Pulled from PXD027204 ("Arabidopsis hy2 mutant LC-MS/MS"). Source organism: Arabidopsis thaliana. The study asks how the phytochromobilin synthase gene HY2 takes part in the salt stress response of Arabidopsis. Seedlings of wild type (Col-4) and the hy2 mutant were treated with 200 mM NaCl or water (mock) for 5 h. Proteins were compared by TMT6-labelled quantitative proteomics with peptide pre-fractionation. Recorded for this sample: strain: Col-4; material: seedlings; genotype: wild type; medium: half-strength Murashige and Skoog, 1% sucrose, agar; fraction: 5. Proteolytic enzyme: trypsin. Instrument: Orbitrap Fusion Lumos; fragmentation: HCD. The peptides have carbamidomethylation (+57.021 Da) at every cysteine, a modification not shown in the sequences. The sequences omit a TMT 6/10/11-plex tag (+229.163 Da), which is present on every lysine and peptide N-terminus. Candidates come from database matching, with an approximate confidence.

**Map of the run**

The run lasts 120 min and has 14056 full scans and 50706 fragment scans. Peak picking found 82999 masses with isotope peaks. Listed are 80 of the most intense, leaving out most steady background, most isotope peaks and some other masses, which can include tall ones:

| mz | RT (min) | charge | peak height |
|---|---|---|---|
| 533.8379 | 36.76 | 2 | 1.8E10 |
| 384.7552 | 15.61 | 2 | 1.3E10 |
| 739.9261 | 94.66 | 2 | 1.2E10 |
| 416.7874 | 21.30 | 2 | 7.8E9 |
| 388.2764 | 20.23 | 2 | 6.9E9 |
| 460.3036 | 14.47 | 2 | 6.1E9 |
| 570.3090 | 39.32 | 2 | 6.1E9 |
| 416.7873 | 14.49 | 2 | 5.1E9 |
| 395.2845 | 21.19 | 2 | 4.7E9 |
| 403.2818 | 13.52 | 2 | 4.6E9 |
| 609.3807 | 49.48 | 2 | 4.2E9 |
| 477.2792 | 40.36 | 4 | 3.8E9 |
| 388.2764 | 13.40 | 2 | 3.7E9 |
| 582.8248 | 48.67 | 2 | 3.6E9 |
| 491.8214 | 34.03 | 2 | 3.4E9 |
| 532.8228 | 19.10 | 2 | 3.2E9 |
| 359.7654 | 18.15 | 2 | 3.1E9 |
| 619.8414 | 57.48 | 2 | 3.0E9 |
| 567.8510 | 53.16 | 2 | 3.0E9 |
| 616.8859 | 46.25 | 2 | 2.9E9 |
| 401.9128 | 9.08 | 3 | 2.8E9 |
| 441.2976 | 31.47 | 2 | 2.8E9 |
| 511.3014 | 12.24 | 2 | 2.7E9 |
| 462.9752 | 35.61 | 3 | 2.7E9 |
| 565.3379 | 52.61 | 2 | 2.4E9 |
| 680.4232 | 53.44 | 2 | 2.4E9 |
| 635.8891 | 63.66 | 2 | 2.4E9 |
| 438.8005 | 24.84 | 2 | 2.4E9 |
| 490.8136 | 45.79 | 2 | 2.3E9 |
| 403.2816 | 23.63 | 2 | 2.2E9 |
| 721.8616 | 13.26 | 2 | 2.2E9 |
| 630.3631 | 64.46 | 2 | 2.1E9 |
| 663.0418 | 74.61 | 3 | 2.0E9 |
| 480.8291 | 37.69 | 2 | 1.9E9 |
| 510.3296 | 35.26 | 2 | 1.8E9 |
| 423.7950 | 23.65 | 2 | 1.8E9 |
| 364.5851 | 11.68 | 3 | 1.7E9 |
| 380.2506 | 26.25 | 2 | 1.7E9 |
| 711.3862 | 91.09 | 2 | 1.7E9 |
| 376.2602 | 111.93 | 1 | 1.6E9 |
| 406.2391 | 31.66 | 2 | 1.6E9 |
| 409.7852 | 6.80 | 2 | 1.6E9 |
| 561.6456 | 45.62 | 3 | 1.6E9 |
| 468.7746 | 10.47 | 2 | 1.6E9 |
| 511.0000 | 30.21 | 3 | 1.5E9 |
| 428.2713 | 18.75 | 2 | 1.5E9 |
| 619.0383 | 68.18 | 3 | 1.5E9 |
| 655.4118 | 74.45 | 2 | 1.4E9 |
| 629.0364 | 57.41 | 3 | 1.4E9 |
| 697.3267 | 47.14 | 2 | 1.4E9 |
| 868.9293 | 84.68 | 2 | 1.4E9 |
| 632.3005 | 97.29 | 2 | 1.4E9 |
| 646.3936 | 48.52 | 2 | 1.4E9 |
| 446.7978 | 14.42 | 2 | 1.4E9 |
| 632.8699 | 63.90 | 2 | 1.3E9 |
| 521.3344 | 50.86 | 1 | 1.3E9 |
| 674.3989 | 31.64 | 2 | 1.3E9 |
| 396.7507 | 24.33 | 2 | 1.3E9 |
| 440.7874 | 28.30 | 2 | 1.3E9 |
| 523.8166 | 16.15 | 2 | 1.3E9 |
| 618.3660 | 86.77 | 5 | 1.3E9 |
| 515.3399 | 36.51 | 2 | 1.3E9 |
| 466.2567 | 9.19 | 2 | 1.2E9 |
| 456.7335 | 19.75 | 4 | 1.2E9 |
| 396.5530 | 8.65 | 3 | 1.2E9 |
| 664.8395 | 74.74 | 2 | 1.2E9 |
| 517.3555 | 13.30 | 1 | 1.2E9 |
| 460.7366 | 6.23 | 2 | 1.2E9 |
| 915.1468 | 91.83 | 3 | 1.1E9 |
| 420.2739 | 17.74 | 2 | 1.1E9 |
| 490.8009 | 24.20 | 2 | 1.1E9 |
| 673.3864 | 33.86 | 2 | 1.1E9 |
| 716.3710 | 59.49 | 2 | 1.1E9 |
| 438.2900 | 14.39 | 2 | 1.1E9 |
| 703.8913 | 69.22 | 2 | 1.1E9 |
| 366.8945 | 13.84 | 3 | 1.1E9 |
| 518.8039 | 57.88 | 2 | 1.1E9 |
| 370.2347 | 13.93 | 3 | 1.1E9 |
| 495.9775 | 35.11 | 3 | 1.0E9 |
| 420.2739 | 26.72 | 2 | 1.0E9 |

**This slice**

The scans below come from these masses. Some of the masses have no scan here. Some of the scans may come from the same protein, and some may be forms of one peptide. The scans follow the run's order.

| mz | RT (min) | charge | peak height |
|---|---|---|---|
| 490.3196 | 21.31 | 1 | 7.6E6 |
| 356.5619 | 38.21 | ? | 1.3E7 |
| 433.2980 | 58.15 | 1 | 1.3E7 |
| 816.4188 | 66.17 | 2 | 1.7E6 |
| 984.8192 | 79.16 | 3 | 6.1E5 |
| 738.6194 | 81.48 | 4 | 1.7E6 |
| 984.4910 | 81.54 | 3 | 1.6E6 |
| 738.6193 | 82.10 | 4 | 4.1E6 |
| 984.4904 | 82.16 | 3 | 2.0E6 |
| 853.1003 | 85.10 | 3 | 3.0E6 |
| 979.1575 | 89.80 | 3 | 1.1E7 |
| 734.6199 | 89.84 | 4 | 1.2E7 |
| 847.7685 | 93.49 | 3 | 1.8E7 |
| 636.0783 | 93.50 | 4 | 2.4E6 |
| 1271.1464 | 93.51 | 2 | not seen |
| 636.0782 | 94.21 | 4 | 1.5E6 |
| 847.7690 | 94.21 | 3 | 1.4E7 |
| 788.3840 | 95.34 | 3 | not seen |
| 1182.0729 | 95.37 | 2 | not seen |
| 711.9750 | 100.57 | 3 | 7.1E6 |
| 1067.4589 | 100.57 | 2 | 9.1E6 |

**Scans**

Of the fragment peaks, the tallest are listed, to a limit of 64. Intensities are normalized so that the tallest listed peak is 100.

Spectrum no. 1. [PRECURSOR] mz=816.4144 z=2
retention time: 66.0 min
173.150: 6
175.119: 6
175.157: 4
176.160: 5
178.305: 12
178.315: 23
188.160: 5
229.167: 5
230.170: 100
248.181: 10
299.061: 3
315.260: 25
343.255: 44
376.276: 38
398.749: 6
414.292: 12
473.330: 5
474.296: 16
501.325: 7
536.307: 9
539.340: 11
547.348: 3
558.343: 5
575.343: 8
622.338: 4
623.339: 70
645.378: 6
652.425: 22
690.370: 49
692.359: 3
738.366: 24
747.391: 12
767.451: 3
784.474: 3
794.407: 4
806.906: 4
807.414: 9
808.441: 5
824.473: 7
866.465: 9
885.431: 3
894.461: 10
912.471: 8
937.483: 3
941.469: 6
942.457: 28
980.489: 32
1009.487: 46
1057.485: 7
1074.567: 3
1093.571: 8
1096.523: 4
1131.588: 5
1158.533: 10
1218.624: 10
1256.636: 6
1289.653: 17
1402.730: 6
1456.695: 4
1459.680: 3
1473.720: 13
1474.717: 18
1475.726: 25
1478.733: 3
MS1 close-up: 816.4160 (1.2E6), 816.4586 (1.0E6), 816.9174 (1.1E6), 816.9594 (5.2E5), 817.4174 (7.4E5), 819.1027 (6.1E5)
Possible sequences:
  LMTDGFN(+0.98)SCK	0.99
Ions assigned: 230.170 is cleaved tag | 623.339 is y3 | 690.370 is b4 | 1009.487 is b7 | 343.255 is b1 | 376.276 is y1 | 942.457 is y6 | 315.260 is a1 | 738.366 is y4 | 474.296 is b2 | 747.391 is b5 | 1158.533 is y8 | 894.461 is b6 | 866.465 is a6 | 536.307 is y2 | 807.414 is prec-H2O^2 | 575.343 is b3 | 1057.485 is y7 | 1096.523 is b8 | 885.431 is y5 | 547.348 is a3

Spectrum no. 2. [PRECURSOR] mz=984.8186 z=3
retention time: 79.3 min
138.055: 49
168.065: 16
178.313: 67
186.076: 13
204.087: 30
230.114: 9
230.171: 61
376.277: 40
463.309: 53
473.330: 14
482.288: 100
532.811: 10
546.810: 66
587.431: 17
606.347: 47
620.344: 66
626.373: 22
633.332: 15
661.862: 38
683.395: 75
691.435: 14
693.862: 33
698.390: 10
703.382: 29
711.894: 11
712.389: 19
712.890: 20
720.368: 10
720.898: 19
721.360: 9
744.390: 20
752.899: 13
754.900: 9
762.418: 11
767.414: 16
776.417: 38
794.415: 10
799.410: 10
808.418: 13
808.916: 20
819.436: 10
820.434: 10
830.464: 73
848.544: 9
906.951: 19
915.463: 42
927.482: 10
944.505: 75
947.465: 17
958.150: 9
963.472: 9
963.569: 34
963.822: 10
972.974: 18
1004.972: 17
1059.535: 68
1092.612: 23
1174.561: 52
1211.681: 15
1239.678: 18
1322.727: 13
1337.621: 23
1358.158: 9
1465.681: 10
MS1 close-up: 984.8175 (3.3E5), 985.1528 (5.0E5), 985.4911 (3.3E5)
Possible sequences:
  KFNDEFM(+15.99)TQYDN(+0.98)NFGYSK	0.99
Ions assigned: 482.288 is b4^2 | 683.395 is y4 | 944.505 is y6 | 830.464 is y5 | 1059.535 is y7 | 546.810 is b5^2 | 620.344 is b6^2 | 230.171 is cleaved tag | 463.309 is y2 | 1174.561 is y8 | 376.277 is y1 | 963.569 is b4 | 693.862 is b7^2 | 1337.621 is y9 | 1092.612 is b5 | 626.373 is y3 | 808.916 is b9^2+i | 744.390 is b8^2 | 1239.678 is b6 | 947.465 is b11^2 | 1004.972 is b12^2 | 587.431 is b1 | 1211.681 is a6 | 1322.727 is b7-CH4SO | 808.418 is b9^2 | 927.482 is y6-NH3 | 799.410 is b9-H2O^2 | 1465.681 is y10 | 230.114 is internal TQ | 848.544 is b3

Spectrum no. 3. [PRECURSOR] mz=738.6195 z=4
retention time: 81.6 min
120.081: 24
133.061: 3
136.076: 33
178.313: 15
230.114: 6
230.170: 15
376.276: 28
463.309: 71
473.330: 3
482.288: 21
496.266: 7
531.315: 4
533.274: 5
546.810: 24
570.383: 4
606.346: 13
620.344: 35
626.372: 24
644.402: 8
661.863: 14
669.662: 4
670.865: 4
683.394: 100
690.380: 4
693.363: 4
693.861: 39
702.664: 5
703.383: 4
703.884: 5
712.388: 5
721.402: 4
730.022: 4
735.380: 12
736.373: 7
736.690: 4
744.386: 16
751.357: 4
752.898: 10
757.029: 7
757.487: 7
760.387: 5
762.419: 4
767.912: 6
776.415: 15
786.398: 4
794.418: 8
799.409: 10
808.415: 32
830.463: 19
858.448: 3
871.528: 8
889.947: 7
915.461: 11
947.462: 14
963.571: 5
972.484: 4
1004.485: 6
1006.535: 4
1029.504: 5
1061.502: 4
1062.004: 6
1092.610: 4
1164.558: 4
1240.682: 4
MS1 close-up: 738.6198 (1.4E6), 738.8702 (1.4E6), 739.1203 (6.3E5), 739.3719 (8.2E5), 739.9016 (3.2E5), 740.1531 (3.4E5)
Against scan 2, the neutral mass is about 0.99 Da lighter. Shared peaks include scan 2's b8^2, b9^2, b11^2, y1, y2, y3, y4 and y5. Shifted by that mass, divided by the ion's charge: scan 2's b12^2 to 1004.485.
Possible sequences:
  KFNDEFM(+15.99)TQYDNNFGYSK	0.99
Ions assigned: 683.394 is y4 | 463.309 is y2 | 693.861 is b7^2 | 620.344 is b6^2 | 136.076 is imm. Y | 808.415 is b9^2 | 376.276 is y1 | 626.372 is y3 | 120.081 is imm. F | 546.810 is b5^2 | 482.288 is b4^2 | 830.463 is y5 | 744.386 is b8^2 | 230.170 is cleaved tag | 947.462 is b11^2 | 735.380 is b8-H2O^2 | 799.409 is b9-H2O^2 | 889.947 is b10^2 | 230.114 is internal TQ | 1062.004 is b13^2+i | 1004.485 is b12^2 | 963.571 is b4 | 1061.502 is b13^2 | 1092.610 is b5

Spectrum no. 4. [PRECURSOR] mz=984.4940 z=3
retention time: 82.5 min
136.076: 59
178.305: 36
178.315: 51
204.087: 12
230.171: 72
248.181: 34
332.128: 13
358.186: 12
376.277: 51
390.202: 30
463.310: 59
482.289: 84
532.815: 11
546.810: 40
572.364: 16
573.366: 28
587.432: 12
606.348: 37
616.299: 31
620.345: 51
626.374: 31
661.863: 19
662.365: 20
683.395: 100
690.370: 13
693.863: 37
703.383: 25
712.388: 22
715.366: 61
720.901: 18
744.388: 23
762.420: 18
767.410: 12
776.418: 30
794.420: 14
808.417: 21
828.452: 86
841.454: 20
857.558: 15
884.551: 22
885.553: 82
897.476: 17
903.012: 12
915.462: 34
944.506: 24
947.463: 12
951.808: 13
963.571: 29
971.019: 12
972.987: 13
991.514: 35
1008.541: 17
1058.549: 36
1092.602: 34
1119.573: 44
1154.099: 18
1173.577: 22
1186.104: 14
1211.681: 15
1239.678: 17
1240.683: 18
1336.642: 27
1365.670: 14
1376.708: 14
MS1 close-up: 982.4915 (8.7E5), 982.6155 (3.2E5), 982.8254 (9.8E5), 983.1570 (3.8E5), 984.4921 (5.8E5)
The same neutral mass as scan 3, at another charge. Shared peaks include that scan's b7^2, b8^2, b9^2, b11^2, y1, y2, y3 and y4.
Possible sequences:
  KFNDEFM(+15.99)TQYDNNFGYSK	0.99
Ions assigned: 683.395 is y4 | 482.289 is b4^2 | 230.171 is cleaved tag | 136.076 is imm. Y | 463.310 is y2 | 620.345 is b6^2 | 376.277 is y1 | 546.810 is b5^2 | 693.863 is b7^2 | 1058.549 is y7 | 626.374 is y3 | 963.571 is b4 | 1336.642 is y9 | 944.506 is y6 | 744.388 is b8^2 | 1173.577 is y8 | 808.417 is b9^2 | 1240.683 is b6+i | 1239.678 is b6 | 1211.681 is a6 | 587.432 is b1 | 947.463 is b11^2

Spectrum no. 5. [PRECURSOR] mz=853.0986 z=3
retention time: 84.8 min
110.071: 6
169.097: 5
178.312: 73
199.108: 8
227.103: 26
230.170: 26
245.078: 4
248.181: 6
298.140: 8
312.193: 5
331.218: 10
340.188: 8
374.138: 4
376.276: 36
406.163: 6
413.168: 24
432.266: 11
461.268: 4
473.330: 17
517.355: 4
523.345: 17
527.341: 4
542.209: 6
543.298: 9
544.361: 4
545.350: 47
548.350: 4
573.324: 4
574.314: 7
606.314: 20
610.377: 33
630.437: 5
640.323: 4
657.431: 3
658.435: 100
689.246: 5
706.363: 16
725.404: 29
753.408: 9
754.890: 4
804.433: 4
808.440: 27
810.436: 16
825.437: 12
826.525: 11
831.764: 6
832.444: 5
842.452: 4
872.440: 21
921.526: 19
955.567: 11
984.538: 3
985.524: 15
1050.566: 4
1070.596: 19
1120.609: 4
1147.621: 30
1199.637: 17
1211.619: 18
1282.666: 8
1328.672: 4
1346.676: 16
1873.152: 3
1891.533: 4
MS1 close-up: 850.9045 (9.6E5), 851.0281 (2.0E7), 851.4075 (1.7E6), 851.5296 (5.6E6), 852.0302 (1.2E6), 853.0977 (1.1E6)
Possible sequences:
  TTILPAEDEM(+15.99)PEIM(+15.99)DSFK	0.99
Ions assigned: 658.435 is b4 | 545.350 is b3 | 376.276 is y1 | 610.377 is y3 | 1147.621 is y8-CH4SO | 725.404 is y4 | 808.440 is y5-CH4SO | 227.103 is internal PE | 230.170 is cleaved tag | 413.168 is internal PAED | 872.440 is y5 | 606.314 is y8^2 | 1070.596 is b8 | 921.526 is y6-CH4SO | 1211.619 is y8 | 1199.637 is b9 | 523.345 is y2 | 1346.676 is b10 | 985.524 is y6 | 826.525 is b6 | 432.266 is b2 | 955.567 is b7 | 331.218 is b1 | 340.188 is internal PEI | 199.108 is internal PE-CO | 298.140 is internal PAE | 1282.666 is b10-CH4SO | 574.314 is y8-CH4SO^2 | 831.764 is prec-CH4SO^3 | 542.209 is internal PAEDE | 689.246 is internal PAEDEM(+15.99) | 169.097 is internal PA | 630.437 is a4 | 245.078 is internal ED | 1050.566 is y7-CH4SO | 527.341 is b3-H2O | 1328.672 is b10-H2O | 517.355 is a3 | 374.138 is internal EM(+15.99)P

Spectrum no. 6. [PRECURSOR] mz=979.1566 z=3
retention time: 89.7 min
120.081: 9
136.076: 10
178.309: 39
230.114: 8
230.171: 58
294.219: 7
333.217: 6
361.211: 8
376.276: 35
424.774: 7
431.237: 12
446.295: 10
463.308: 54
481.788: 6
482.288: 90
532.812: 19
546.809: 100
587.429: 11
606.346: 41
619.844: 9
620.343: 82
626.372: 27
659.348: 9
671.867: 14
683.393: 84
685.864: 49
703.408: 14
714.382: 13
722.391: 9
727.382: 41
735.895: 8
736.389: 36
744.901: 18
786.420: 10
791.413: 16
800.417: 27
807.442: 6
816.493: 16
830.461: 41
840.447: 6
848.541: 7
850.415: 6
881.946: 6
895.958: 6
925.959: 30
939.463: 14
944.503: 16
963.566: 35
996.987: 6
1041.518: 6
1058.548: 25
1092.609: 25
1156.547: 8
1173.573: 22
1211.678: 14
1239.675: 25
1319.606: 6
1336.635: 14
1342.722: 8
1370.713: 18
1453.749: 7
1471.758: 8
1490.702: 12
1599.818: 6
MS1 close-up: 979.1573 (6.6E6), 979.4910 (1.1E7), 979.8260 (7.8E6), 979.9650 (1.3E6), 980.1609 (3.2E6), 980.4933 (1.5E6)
Compared with scan 3, this peptide measures about 16.00 Da lighter. Recurring here: that scan's b5, b5^2, b6^2, y1, y2, y3, y4 and y5. Shifted by that mass, divided by the ion's charge: that scan's b7^2 to 685.864, b8^2 to 736.389, b9^2 to 800.417, b10^2 to 881.946, b11^2 to 939.463.
Possible sequences:
  KFNDEFMTQYDNNFGYSK	0.99
Ions assigned: 546.809 is b5^2 | 482.288 is b4^2 | 683.393 is y4 | 620.343 is b6^2 | 230.171 is cleaved tag | 463.308 is y2 | 685.864 is b7^2 | 727.382 is b8-H2O^2 | 830.461 is y5 | 736.389 is b8^2 | 376.276 is y1 | 963.566 is b4 | 626.372 is y3 | 800.417 is b9^2 | 1092.609 is b5 | 1239.675 is b6 | 1058.548 is y7 | 1173.573 is y8 | 1370.713 is b7 | 944.503 is y6 | 791.413 is b9-H2O^2 | 939.463 is b11^2 | 1211.678 is a6 | 1336.635 is y9 | 587.429 is b1 | 136.076 is imm. Y | 120.081 is imm. F | 1156.547 is y8-NH3 | 1342.722 is a7 | 1471.758 is b8 | 230.114 is internal TQ | 848.541 is b3 | 1453.749 is b8-H2O | 294.219 is b1^2 | 424.774 is b3^2 | 1319.606 is y9-NH3 | 1041.518 is y7-NH3 | 881.946 is b10^2 | 1599.818 is b9

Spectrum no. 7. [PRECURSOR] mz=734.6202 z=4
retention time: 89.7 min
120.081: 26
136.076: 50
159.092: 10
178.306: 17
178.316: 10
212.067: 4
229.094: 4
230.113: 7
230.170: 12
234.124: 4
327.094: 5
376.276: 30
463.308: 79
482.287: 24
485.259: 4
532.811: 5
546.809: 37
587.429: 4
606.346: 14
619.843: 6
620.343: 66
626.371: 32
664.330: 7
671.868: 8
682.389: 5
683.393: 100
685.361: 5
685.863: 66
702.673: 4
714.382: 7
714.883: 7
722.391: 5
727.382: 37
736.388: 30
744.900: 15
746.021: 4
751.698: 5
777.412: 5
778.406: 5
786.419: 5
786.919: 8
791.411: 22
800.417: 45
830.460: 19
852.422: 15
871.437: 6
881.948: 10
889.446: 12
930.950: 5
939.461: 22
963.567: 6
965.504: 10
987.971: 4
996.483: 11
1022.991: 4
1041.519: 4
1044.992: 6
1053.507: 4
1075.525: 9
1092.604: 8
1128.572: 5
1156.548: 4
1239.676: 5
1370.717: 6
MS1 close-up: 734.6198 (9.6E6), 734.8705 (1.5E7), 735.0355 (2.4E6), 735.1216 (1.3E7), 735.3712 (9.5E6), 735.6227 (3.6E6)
Same neutral mass as scan 6, at another charge and at about the same time. Recurring here: scan 6's b9^2, b10^2, b11^2, y1, y2, y3, y4 and y5.
Possible sequences:
  KFNDEFMTQYDNNFGYSK	0.99
Ions assigned: 683.393 is y4 | 463.308 is y2 | 620.343 is b6^2 | 685.863 is b7^2 | 136.076 is imm. Y | 800.417 is b9^2 | 546.809 is b5^2 | 727.382 is b8-H2O^2 | 626.371 is y3 | 376.276 is y1 | 736.388 is b8^2 | 120.081 is imm. F | 482.287 is b4^2 | 939.461 is b11^2 | 791.411 is b9-H2O^2 | 830.460 is y5 | 230.170 is cleaved tag | 996.483 is b12^2 | 881.948 is b10^2 | 1092.604 is b5 | 230.113 is internal TQ | 963.567 is b4 | 1370.717 is b7 | 1044.992 is b13-NH3^2 | 1239.676 is b6 | 930.950 is b11-NH3^2 | 587.429 is b1 | 229.094 is internal NN | 1156.548 is y8-NH3 | 1053.507 is b13^2 | 1041.519 is y7-NH3 | 987.971 is b12-NH3^2
Another precursor seems to contribute: TENLDSWYLGQETYVR [z=3] - 852.422 is y7 | 889.446 is b6 | 965.504 is y8 | 1075.525 is b7 | 1128.572 is y9

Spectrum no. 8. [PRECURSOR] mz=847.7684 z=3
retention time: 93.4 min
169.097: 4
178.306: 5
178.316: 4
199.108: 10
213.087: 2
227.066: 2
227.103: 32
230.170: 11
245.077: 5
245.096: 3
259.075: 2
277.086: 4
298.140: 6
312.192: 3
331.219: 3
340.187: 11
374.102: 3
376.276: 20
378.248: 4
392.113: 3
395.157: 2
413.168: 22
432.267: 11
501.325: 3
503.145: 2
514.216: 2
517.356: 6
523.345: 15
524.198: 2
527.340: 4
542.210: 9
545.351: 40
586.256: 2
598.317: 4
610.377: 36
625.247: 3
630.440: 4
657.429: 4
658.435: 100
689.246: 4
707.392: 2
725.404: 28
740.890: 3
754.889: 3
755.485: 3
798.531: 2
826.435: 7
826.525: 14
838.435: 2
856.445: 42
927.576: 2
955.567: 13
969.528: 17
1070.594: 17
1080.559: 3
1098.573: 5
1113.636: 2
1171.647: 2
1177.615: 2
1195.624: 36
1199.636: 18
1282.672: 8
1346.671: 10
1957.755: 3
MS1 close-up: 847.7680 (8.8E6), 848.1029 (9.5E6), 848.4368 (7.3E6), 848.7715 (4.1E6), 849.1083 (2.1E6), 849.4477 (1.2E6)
Compared with scan 5, the neutral mass is about 15.99 Da lighter. Shared peaks include that scan's b7, b8, b9, b10, y1, y2, y3 and y4. Moved by the same mass, divided by the ion's charge: scan 5's y5 to 856.445, y6 to 969.528, y8 to 1195.624, y8^2 to 598.317.
Possible sequences:
  TTILPAEDEM(+15.99)PEIMDSFK	0.99
Ions assigned: 658.435 is b4 | 856.445 is y5 | 545.351 is b3 | 610.377 is y3 | 1195.624 is y8 | 227.103 is internal PE | 725.404 is y4 | 413.168 is internal PAED | 376.276 is y1 | 1199.636 is b9 | 969.528 is y6 | 1070.594 is b8 | 523.345 is y2 | 826.525 is b6 | 955.567 is b7 | 230.170 is cleaved tag | 340.187 is internal PEI | 432.267 is b2 | 199.108 is internal PE-CO | 1346.671 is b10 | 542.210 is internal PAEDE | 1282.672 is b10-CH4SO | 826.435 is prec-CH4SO^3 | 517.356 is a3 | 298.140 is internal PAE | 245.077 is internal ED | 1098.573 is y7 | 277.086 is internal EM(+15.99) | 630.440 is a4 | 689.246 is internal PAEDEM(+15.99) | 598.317 is y8^2 | 169.097 is internal PA | 527.340 is b3-H2O | 392.113 is internal DEM(+15.99) | 245.096 is internal M(+15.99)P | 331.219 is b1 | 374.102 is internal DEM(+15.99)-H2O | 1080.559 is y7-H2O | 755.485 is b5 | 1177.615 is y8-H2O | 586.256 is internal PEIMD | 1171.647 is a9 | 838.435 is y5-H2O | 707.392 is y4-H2O | 227.066 is internal ED-H2O | 798.531 is a6 | 259.075 is internal EM(+15.99)-H2O | 927.576 is a7

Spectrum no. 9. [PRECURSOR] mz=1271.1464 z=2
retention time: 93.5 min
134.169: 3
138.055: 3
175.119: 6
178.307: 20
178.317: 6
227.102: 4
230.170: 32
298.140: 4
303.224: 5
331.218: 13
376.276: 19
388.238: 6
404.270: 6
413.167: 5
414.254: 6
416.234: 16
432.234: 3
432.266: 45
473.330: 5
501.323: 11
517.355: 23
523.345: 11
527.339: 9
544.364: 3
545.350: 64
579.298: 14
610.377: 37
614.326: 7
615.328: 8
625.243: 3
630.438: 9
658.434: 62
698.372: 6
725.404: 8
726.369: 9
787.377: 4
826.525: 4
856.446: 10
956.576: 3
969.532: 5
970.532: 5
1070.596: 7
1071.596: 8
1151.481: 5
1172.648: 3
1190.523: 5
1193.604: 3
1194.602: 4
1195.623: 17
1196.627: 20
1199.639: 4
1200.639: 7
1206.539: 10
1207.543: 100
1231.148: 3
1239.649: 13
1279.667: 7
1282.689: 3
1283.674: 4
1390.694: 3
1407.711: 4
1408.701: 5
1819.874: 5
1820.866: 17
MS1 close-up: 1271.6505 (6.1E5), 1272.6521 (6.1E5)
Same neutral mass as scan 8, in a different charge state and at about the same time. The peaks in common include that scan's b9, y1, y2, y3, y4, y5, y6 and y8.
Possible sequences:
  TTILPAEDEM(+15.99)PEIMDSFK	0.99
Ions assigned: 545.350 is b3 | 658.434 is b4 | 432.266 is b2 | 610.377 is y3 | 230.170 is cleaved tag | 517.355 is a3 | 1196.627 is y8+i | 376.276 is y1 | 1195.623 is y8 | 331.218 is b1 | 523.345 is y2 | 856.446 is y5 | 527.339 is b3-H2O | 630.438 is a4 | 1071.596 is b8+i | 725.404 is y4 | 1070.596 is b8 | 404.270 is a2 | 414.254 is b2-H2O | 970.532 is y6+i | 303.224 is a1 | 1819.874 is y14-CH4SO | 969.532 is y6 | 413.167 is internal PAED | 1199.639 is b9 | 298.140 is internal PAE | 227.102 is internal PE | 1407.711 is y10-CH4SO | 826.525 is b6

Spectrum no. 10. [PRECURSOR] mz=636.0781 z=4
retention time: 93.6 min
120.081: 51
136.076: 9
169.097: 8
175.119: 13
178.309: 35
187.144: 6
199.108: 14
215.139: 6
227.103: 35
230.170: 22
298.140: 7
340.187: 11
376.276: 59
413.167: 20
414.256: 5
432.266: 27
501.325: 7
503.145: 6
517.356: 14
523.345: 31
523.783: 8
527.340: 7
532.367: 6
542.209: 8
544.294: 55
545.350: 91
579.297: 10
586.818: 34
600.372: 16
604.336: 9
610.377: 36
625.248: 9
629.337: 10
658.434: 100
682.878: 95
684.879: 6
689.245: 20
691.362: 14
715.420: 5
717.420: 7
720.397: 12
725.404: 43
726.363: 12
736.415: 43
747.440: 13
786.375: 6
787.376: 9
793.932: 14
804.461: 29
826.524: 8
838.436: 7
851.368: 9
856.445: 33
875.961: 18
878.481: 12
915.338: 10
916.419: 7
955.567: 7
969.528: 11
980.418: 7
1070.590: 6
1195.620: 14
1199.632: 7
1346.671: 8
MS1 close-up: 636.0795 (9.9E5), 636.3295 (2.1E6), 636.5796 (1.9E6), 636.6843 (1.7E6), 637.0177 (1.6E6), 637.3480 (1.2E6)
Same neutral mass as scan 8, at another charge and at about the same time. The peaks in common include that scan's b10, y1, y2, y3, y4, y5, y6 and y8.
Possible sequences:
  TTILPAEDEM(+15.99)PEIMDSFK	0.99
Ions assigned: 658.434 is b4 | 545.350 is b3 | 376.276 is y1 | 120.081 is imm. F | 725.404 is y4 | 610.377 is y3 | 227.103 is internal PE | 856.445 is y5 | 523.345 is y2 | 432.266 is b2 | 230.170 is cleaved tag | 413.167 is internal PAED | 689.245 is internal PAEDEM(+15.99) | 199.108 is internal PE-CO | 1195.620 is y8 | 517.356 is a3 | 969.528 is y6 | 340.187 is internal PEI | 1346.671 is b10 | 826.524 is b6 | 542.209 is internal PAEDE | 169.097 is internal PA | 838.436 is y5-H2O | 955.567 is b7 | 527.340 is b3-H2O | 298.140 is internal PAE | 1199.632 is b9 | 1070.590 is b8 | 187.144 is internal TI-CO | 215.139 is internal TI | 414.256 is b2-H2O

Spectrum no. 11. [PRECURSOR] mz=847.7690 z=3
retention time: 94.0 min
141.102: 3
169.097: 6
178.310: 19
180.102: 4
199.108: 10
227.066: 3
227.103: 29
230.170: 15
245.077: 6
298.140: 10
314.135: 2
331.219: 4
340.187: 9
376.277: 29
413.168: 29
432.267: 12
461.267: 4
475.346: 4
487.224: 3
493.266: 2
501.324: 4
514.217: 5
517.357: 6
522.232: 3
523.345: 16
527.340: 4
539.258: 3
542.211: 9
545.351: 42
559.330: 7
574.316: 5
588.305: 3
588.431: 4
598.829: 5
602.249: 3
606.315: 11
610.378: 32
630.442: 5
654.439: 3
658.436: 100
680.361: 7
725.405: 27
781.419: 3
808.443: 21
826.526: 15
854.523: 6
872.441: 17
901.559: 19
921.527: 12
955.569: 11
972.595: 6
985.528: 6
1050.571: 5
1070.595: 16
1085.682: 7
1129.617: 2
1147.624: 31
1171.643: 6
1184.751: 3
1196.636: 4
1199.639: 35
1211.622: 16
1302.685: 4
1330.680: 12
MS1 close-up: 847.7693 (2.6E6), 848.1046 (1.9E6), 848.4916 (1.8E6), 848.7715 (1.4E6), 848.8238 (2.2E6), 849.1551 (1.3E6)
Same precursor as scan 8. A modification may sit on another residue here, which would move the fragments between the two sites. Shared peaks include that scan's b6, b7, b8, b9, y1, y2, y3 and y4.
Possible sequences:
  TTILPAEDEMPEIM(+15.99)DSFK	0.99
Ions assigned: 658.436 is b4 | 545.351 is b3 | 1199.639 is b9 | 610.378 is y3 | 1147.624 is y8-CH4SO | 413.168 is internal PAED | 227.103 is internal PE | 376.277 is y1 | 725.405 is y4 | 808.443 is y5-CH4SO | 872.441 is y5 | 523.345 is y2 | 1211.622 is y8 | 1070.595 is b8 | 230.170 is cleaved tag | 826.526 is b6 | 432.267 is b2 | 921.527 is y6-CH4SO | 1330.680 is b10 | 955.569 is b7 | 606.315 is y8^2 | 199.108 is internal PE-CO | 298.140 is internal PAE | 340.187 is internal PEI | 542.211 is internal PAEDE | 245.077 is internal ED | 169.097 is internal PA | 517.357 is a3 | 1171.643 is a9 | 985.528 is y6 | 574.316 is y8-CH4SO^2 | 1050.571 is y7-CH4SO | 630.442 is a4 | 331.219 is b1 | 527.340 is b3-H2O | 461.267 is y6-CH4SO^2 | 1302.685 is a10 | 227.066 is internal ED-H2O | 602.249 is internal PEIM(+15.99)D | 141.102 is internal PA-CO | 487.224 is internal PEIM(+15.99) | 493.266 is y6^2

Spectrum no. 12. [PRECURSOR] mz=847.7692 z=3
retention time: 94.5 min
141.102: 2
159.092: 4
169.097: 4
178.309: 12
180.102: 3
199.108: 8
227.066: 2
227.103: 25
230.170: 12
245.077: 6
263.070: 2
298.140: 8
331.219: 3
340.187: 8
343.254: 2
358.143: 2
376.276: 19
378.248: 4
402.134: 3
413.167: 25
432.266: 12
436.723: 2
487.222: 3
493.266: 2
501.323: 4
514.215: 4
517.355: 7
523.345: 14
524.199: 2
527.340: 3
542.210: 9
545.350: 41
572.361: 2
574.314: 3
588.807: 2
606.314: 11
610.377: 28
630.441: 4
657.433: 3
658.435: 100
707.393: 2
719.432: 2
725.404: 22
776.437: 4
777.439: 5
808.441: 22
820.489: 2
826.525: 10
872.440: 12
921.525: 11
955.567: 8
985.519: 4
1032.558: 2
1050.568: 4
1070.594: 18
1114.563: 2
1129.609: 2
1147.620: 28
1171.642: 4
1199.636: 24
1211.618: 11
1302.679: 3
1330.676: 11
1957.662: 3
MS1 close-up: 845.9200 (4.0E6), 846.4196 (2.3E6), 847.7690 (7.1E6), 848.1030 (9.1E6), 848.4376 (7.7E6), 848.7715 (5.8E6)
Same precursor as scan 11. Shared peaks include scan 11's y2, y3, y4, y5, y6, y6^2, y8 and y8^2.
Possible sequences:
  TTILPAEDEMPEIM(+15.99)DSFK	0.99
Ions assigned: 658.435 is b4 | 545.350 is b3 | 1147.620 is y8-CH4SO | 610.377 is y3 | 227.103 is internal PE | 413.167 is internal PAED | 1199.636 is b9 | 725.404 is y4 | 808.441 is y5-CH4SO | 376.276 is y1 | 1070.594 is b8 | 523.345 is y2 | 432.266 is b2 | 230.170 is cleaved tag | 872.440 is y5 | 1211.618 is y8 | 921.525 is y6-CH4SO | 606.314 is y8^2 | 1330.676 is b10 | 826.525 is b6 | 542.210 is internal PAEDE | 199.108 is internal PE-CO | 340.187 is internal PEI | 955.567 is b7 | 298.140 is internal PAE | 517.355 is a3 | 245.077 is internal ED | 1171.642 is a9 | 169.097 is internal PA | 630.441 is a4 | 1050.568 is y7-CH4SO | 985.519 is y6 | 574.314 is y8-CH4SO^2 | 331.219 is b1 | 527.340 is b3-H2O | 1302.679 is a10 | 487.222 is internal PEIM(+15.99) | 1114.563 is y7 | 263.070 is internal M(+15.99)D | 141.102 is internal PA-CO | 493.266 is y6^2 | 227.066 is internal ED-H2O | 436.723 is y5^2 | 707.393 is y4-H2O | 358.143 is internal EMP

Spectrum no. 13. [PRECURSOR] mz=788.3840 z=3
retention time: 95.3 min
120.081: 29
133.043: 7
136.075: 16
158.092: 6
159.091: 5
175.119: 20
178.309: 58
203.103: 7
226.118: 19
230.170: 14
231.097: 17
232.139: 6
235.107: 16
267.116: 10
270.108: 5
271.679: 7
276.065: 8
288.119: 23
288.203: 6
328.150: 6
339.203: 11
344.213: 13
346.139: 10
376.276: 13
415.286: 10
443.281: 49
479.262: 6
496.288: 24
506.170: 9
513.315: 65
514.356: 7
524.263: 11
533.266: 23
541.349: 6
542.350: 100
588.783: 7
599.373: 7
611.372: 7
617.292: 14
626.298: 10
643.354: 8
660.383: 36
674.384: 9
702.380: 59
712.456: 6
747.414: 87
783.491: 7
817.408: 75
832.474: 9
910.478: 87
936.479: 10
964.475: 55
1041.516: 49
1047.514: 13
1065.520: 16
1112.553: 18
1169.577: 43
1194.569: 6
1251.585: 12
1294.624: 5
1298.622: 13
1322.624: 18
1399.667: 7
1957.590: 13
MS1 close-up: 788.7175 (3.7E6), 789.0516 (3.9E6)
Possible sequences:
  NVVCN(+0.98)FTEGAMYSFPQIR	0.99
Ions assigned: 542.350 is b3 | 910.478 is y7 | 747.414 is y6 | 817.408 is b5 | 513.315 is y4 | 702.380 is b4 | 964.475 is b6 | 1041.516 is y8 | 443.281 is b2 | 1169.577 is y10 | 660.383 is y5 | 120.081 is imm. F | 496.288 is y4-NH3 | 288.119 is internal TEG | 175.119 is y1 | 226.118 is internal PQ | 1112.553 is y9 | 1322.624 is b10 | 231.097 is internal TE | 235.107 is internal SF | 1065.520 is b7 | 136.075 is imm. Y | 230.170 is cleaved tag | 344.213 is b1 | 1047.514 is b7-H2O | 1298.622 is y11 | 1251.585 is b9 | 339.203 is internal PQI | 936.479 is a6 | 415.286 is a2 | 674.384 is a4 | 643.354 is y5-NH3 | 276.065 is internal CN(+0.98) | 1399.667 is y12 | 133.043 is imm. C(cam) | 203.103 is internal TE-CO | 514.356 is a3 | 1194.569 is b8 | 158.092 is y1-NH3 | 288.203 is y2 | 270.108 is internal TEG-H2O | 1294.624 is a10

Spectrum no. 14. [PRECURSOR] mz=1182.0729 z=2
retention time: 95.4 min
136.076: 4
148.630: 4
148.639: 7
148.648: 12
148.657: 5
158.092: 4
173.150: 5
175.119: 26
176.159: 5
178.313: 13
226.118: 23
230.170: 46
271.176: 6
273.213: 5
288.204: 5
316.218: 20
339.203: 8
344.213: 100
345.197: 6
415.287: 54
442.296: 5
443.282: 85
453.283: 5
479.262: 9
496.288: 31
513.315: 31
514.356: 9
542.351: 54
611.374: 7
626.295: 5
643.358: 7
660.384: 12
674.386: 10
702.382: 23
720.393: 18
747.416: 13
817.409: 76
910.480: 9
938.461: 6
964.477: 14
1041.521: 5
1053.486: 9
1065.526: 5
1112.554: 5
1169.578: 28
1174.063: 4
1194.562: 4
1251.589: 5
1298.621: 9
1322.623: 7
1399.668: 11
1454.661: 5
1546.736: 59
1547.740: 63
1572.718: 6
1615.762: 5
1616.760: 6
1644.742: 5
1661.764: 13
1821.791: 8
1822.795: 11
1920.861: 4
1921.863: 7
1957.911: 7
Same neutral mass as scan 13, in a different charge state and at about the same time. Shared peaks include scan 13's y5, y6, y7, y8, y9, y10, y11 and y12.
Possible sequences:
  NVVCN(+0.98)FTEGAMYSFPQIR	0.99
Ions assigned: 344.213 is b1 | 443.282 is b2 | 817.409 is b5 | 1547.740 is y13+i | 1546.736 is y13 | 542.351 is b3 | 415.287 is a2 | 230.170 is cleaved tag | 513.315 is y4 | 496.288 is y4-NH3 | 1169.578 is y10 | 175.119 is y1 | 702.382 is b4 | 226.118 is internal PQ | 316.218 is a1 | 964.477 is b6 | 747.416 is y6 | 1661.764 is y14 | 660.384 is y5 | 1399.668 is y12 | 1822.795 is y15+i | 674.386 is a4 | 910.480 is y7 | 1298.621 is y11 | 514.356 is a3 | 1821.791 is y15 | 339.203 is internal PQI | 1921.863 is y16+i | 1322.623 is b10 | 643.358 is y5-NH3 | 271.176 is y2-NH3 | 1065.526 is b7 | 1041.521 is y8 | 1112.554 is y9 | 1644.742 is y14-NH3 | 1251.589 is b9 | 288.204 is y2 | 1920.861 is y16 | 1194.562 is b8 | 136.076 is imm. Y | 158.092 is y1-NH3

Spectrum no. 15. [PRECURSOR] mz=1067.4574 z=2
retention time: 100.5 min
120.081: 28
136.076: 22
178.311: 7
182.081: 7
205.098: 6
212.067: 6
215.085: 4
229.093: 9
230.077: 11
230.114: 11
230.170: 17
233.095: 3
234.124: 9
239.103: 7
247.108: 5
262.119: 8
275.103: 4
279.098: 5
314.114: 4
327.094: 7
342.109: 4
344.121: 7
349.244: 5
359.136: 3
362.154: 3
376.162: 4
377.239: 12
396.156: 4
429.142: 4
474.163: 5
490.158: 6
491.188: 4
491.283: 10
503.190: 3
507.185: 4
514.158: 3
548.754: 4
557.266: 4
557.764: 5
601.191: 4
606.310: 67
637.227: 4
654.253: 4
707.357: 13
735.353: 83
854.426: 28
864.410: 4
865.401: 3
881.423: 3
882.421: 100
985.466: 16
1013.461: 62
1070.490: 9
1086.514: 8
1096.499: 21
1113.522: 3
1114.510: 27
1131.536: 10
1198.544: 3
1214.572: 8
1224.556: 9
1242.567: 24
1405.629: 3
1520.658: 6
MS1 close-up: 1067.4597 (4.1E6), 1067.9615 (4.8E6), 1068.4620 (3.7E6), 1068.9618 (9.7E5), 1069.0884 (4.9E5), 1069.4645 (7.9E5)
Possible sequences:
  FNDEFMTQYDNNFGY	0.99
Ions assigned: 882.421 is b5 | 735.353 is b4 | 606.310 is b3 | 1013.461 is b6 | 854.426 is a5 | 120.081 is imm. F | 1114.510 is b7 | 1242.567 is b8 | 136.076 is imm. Y | 1096.499 is b7-H2O | 230.170 is cleaved tag | 985.466 is a6 | 707.357 is a4 | 377.239 is b1 | 230.114 is internal TQ | 230.077 is internal ND | 491.283 is b2 | 1224.556 is b8-H2O | 229.093 is internal NN | 234.124 is internal NF-CO | 262.119 is internal NF | 1086.514 is a7 | 1214.572 is a8 | 182.081 is y1 | 344.121 is internal DNN | 239.103 is y2 | 1520.658 is b10 | 205.098 is internal FG | 279.098 is internal YD | 349.244 is a1 | 376.162 is internal NNF | 215.085 is internal MT-H2O | 491.188 is internal DNNF | 864.410 is b5-H2O | 507.185 is internal YDNN | 233.095 is internal MT | 1405.629 is b9 | 865.401 is b5-NH3

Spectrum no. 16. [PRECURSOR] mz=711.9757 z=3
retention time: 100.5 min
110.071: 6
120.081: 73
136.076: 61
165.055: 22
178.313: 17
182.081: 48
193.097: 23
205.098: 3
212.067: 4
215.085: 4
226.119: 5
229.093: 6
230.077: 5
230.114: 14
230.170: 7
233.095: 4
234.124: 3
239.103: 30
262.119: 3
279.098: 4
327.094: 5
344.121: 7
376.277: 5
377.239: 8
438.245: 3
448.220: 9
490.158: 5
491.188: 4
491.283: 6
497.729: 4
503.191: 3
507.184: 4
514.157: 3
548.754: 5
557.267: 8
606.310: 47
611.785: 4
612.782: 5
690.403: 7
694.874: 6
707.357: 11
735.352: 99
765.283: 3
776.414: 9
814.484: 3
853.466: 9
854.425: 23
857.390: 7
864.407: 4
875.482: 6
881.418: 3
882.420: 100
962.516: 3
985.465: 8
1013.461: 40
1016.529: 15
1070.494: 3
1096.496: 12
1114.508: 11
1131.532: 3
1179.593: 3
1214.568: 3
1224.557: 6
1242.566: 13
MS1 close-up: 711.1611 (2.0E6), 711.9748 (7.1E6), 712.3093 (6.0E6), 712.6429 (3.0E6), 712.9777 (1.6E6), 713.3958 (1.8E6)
Same neutral mass as scan 15, at another charge and at about the same time. Recurring here: scan 15's b3, b4, b5, b6, b7, b8, y1 and y2.
Possible sequences:
  FNDEFMTQYDNNFGY	0.99
Ions assigned: 882.420 is b5 | 735.352 is b4 | 120.081 is imm. F | 136.076 is imm. Y | 182.081 is y1 | 606.310 is b3 | 1013.461 is b6 | 239.103 is y2 | 854.425 is a5 | 230.114 is internal TQ | 1242.566 is b8 | 1096.496 is b7-H2O | 1114.508 is b7 | 707.357 is a4 | 377.239 is b1 | 985.465 is a6 | 230.170 is cleaved tag | 344.121 is internal DNN | 1224.557 is b8-H2O | 491.283 is b2 | 229.093 is internal NN | 230.077 is internal ND | 233.095 is internal MT | 864.407 is b5-H2O | 279.098 is internal YD | 507.184 is internal YDNN | 491.188 is internal DNNF | 215.085 is internal MT-H2O | 205.098 is internal FG | 1214.568 is a8 | 234.124 is internal NF-CO | 262.119 is internal NF

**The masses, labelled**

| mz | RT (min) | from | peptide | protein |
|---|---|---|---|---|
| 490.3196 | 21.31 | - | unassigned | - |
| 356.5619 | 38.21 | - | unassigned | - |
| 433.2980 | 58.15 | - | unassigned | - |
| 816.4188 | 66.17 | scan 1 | LMTDGFN(+0.98)SCK | GGAT1 |
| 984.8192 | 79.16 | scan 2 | KFNDEFM(+15.99)TQYDN(+0.98)NFGYSK | GGAT1 |
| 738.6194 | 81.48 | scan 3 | KFNDEFM(+15.99)TQYDNNFGYSK | GGAT1 |
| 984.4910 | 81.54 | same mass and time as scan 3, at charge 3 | KFNDEFM(+15.99)TQYDNNFGYSK | GGAT1 |
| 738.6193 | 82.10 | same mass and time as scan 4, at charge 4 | KFNDEFM(+15.99)TQYDNNFGYSK | GGAT1 |
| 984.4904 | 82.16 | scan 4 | KFNDEFM(+15.99)TQYDNNFGYSK | GGAT1 |
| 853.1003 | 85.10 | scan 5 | TTILPAEDEM(+15.99)PEIM(+15.99)DSFK | GGAT1 |
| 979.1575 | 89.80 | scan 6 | KFNDEFMTQYDNNFGYSK | GGAT1 |
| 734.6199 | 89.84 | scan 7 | KFNDEFMTQYDNNFGYSK | GGAT1 |
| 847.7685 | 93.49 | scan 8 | TTILPAEDEM(+15.99)PEIMDSFK | GGAT1 |
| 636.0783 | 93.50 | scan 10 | TTILPAEDEM(+15.99)PEIMDSFK | GGAT1 |
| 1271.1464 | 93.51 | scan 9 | TTILPAEDEM(+15.99)PEIMDSFK | GGAT1 |
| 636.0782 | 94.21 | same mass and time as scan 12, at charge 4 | TTILPAEDEMPEIM(+15.99)DSFK | GGAT1 |
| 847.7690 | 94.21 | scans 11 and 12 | TTILPAEDEMPEIM(+15.99)DSFK | GGAT1 |
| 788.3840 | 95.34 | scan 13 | NVVCN(+0.98)FTEGAMYSFPQIR | GGAT1 |
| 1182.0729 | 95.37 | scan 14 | NVVCN(+0.98)FTEGAMYSFPQIR | GGAT1 |
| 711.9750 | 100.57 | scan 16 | FNDEFMTQYDNNFGY | GGAT1 |
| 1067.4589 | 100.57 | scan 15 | FNDEFMTQYDNNFGY | GGAT1 |

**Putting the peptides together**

- Scans 1, 2, 3, 4, 5, 6, 7, 8, 9, 10, 11, 12, 13, 14, 15 and 16: 5 peptides of Glutamate--glyoxylate aminotransferase 1 (GGAT1, Q9LR30). These scans cover residues 369-396 and 445-480 of its 481 residues.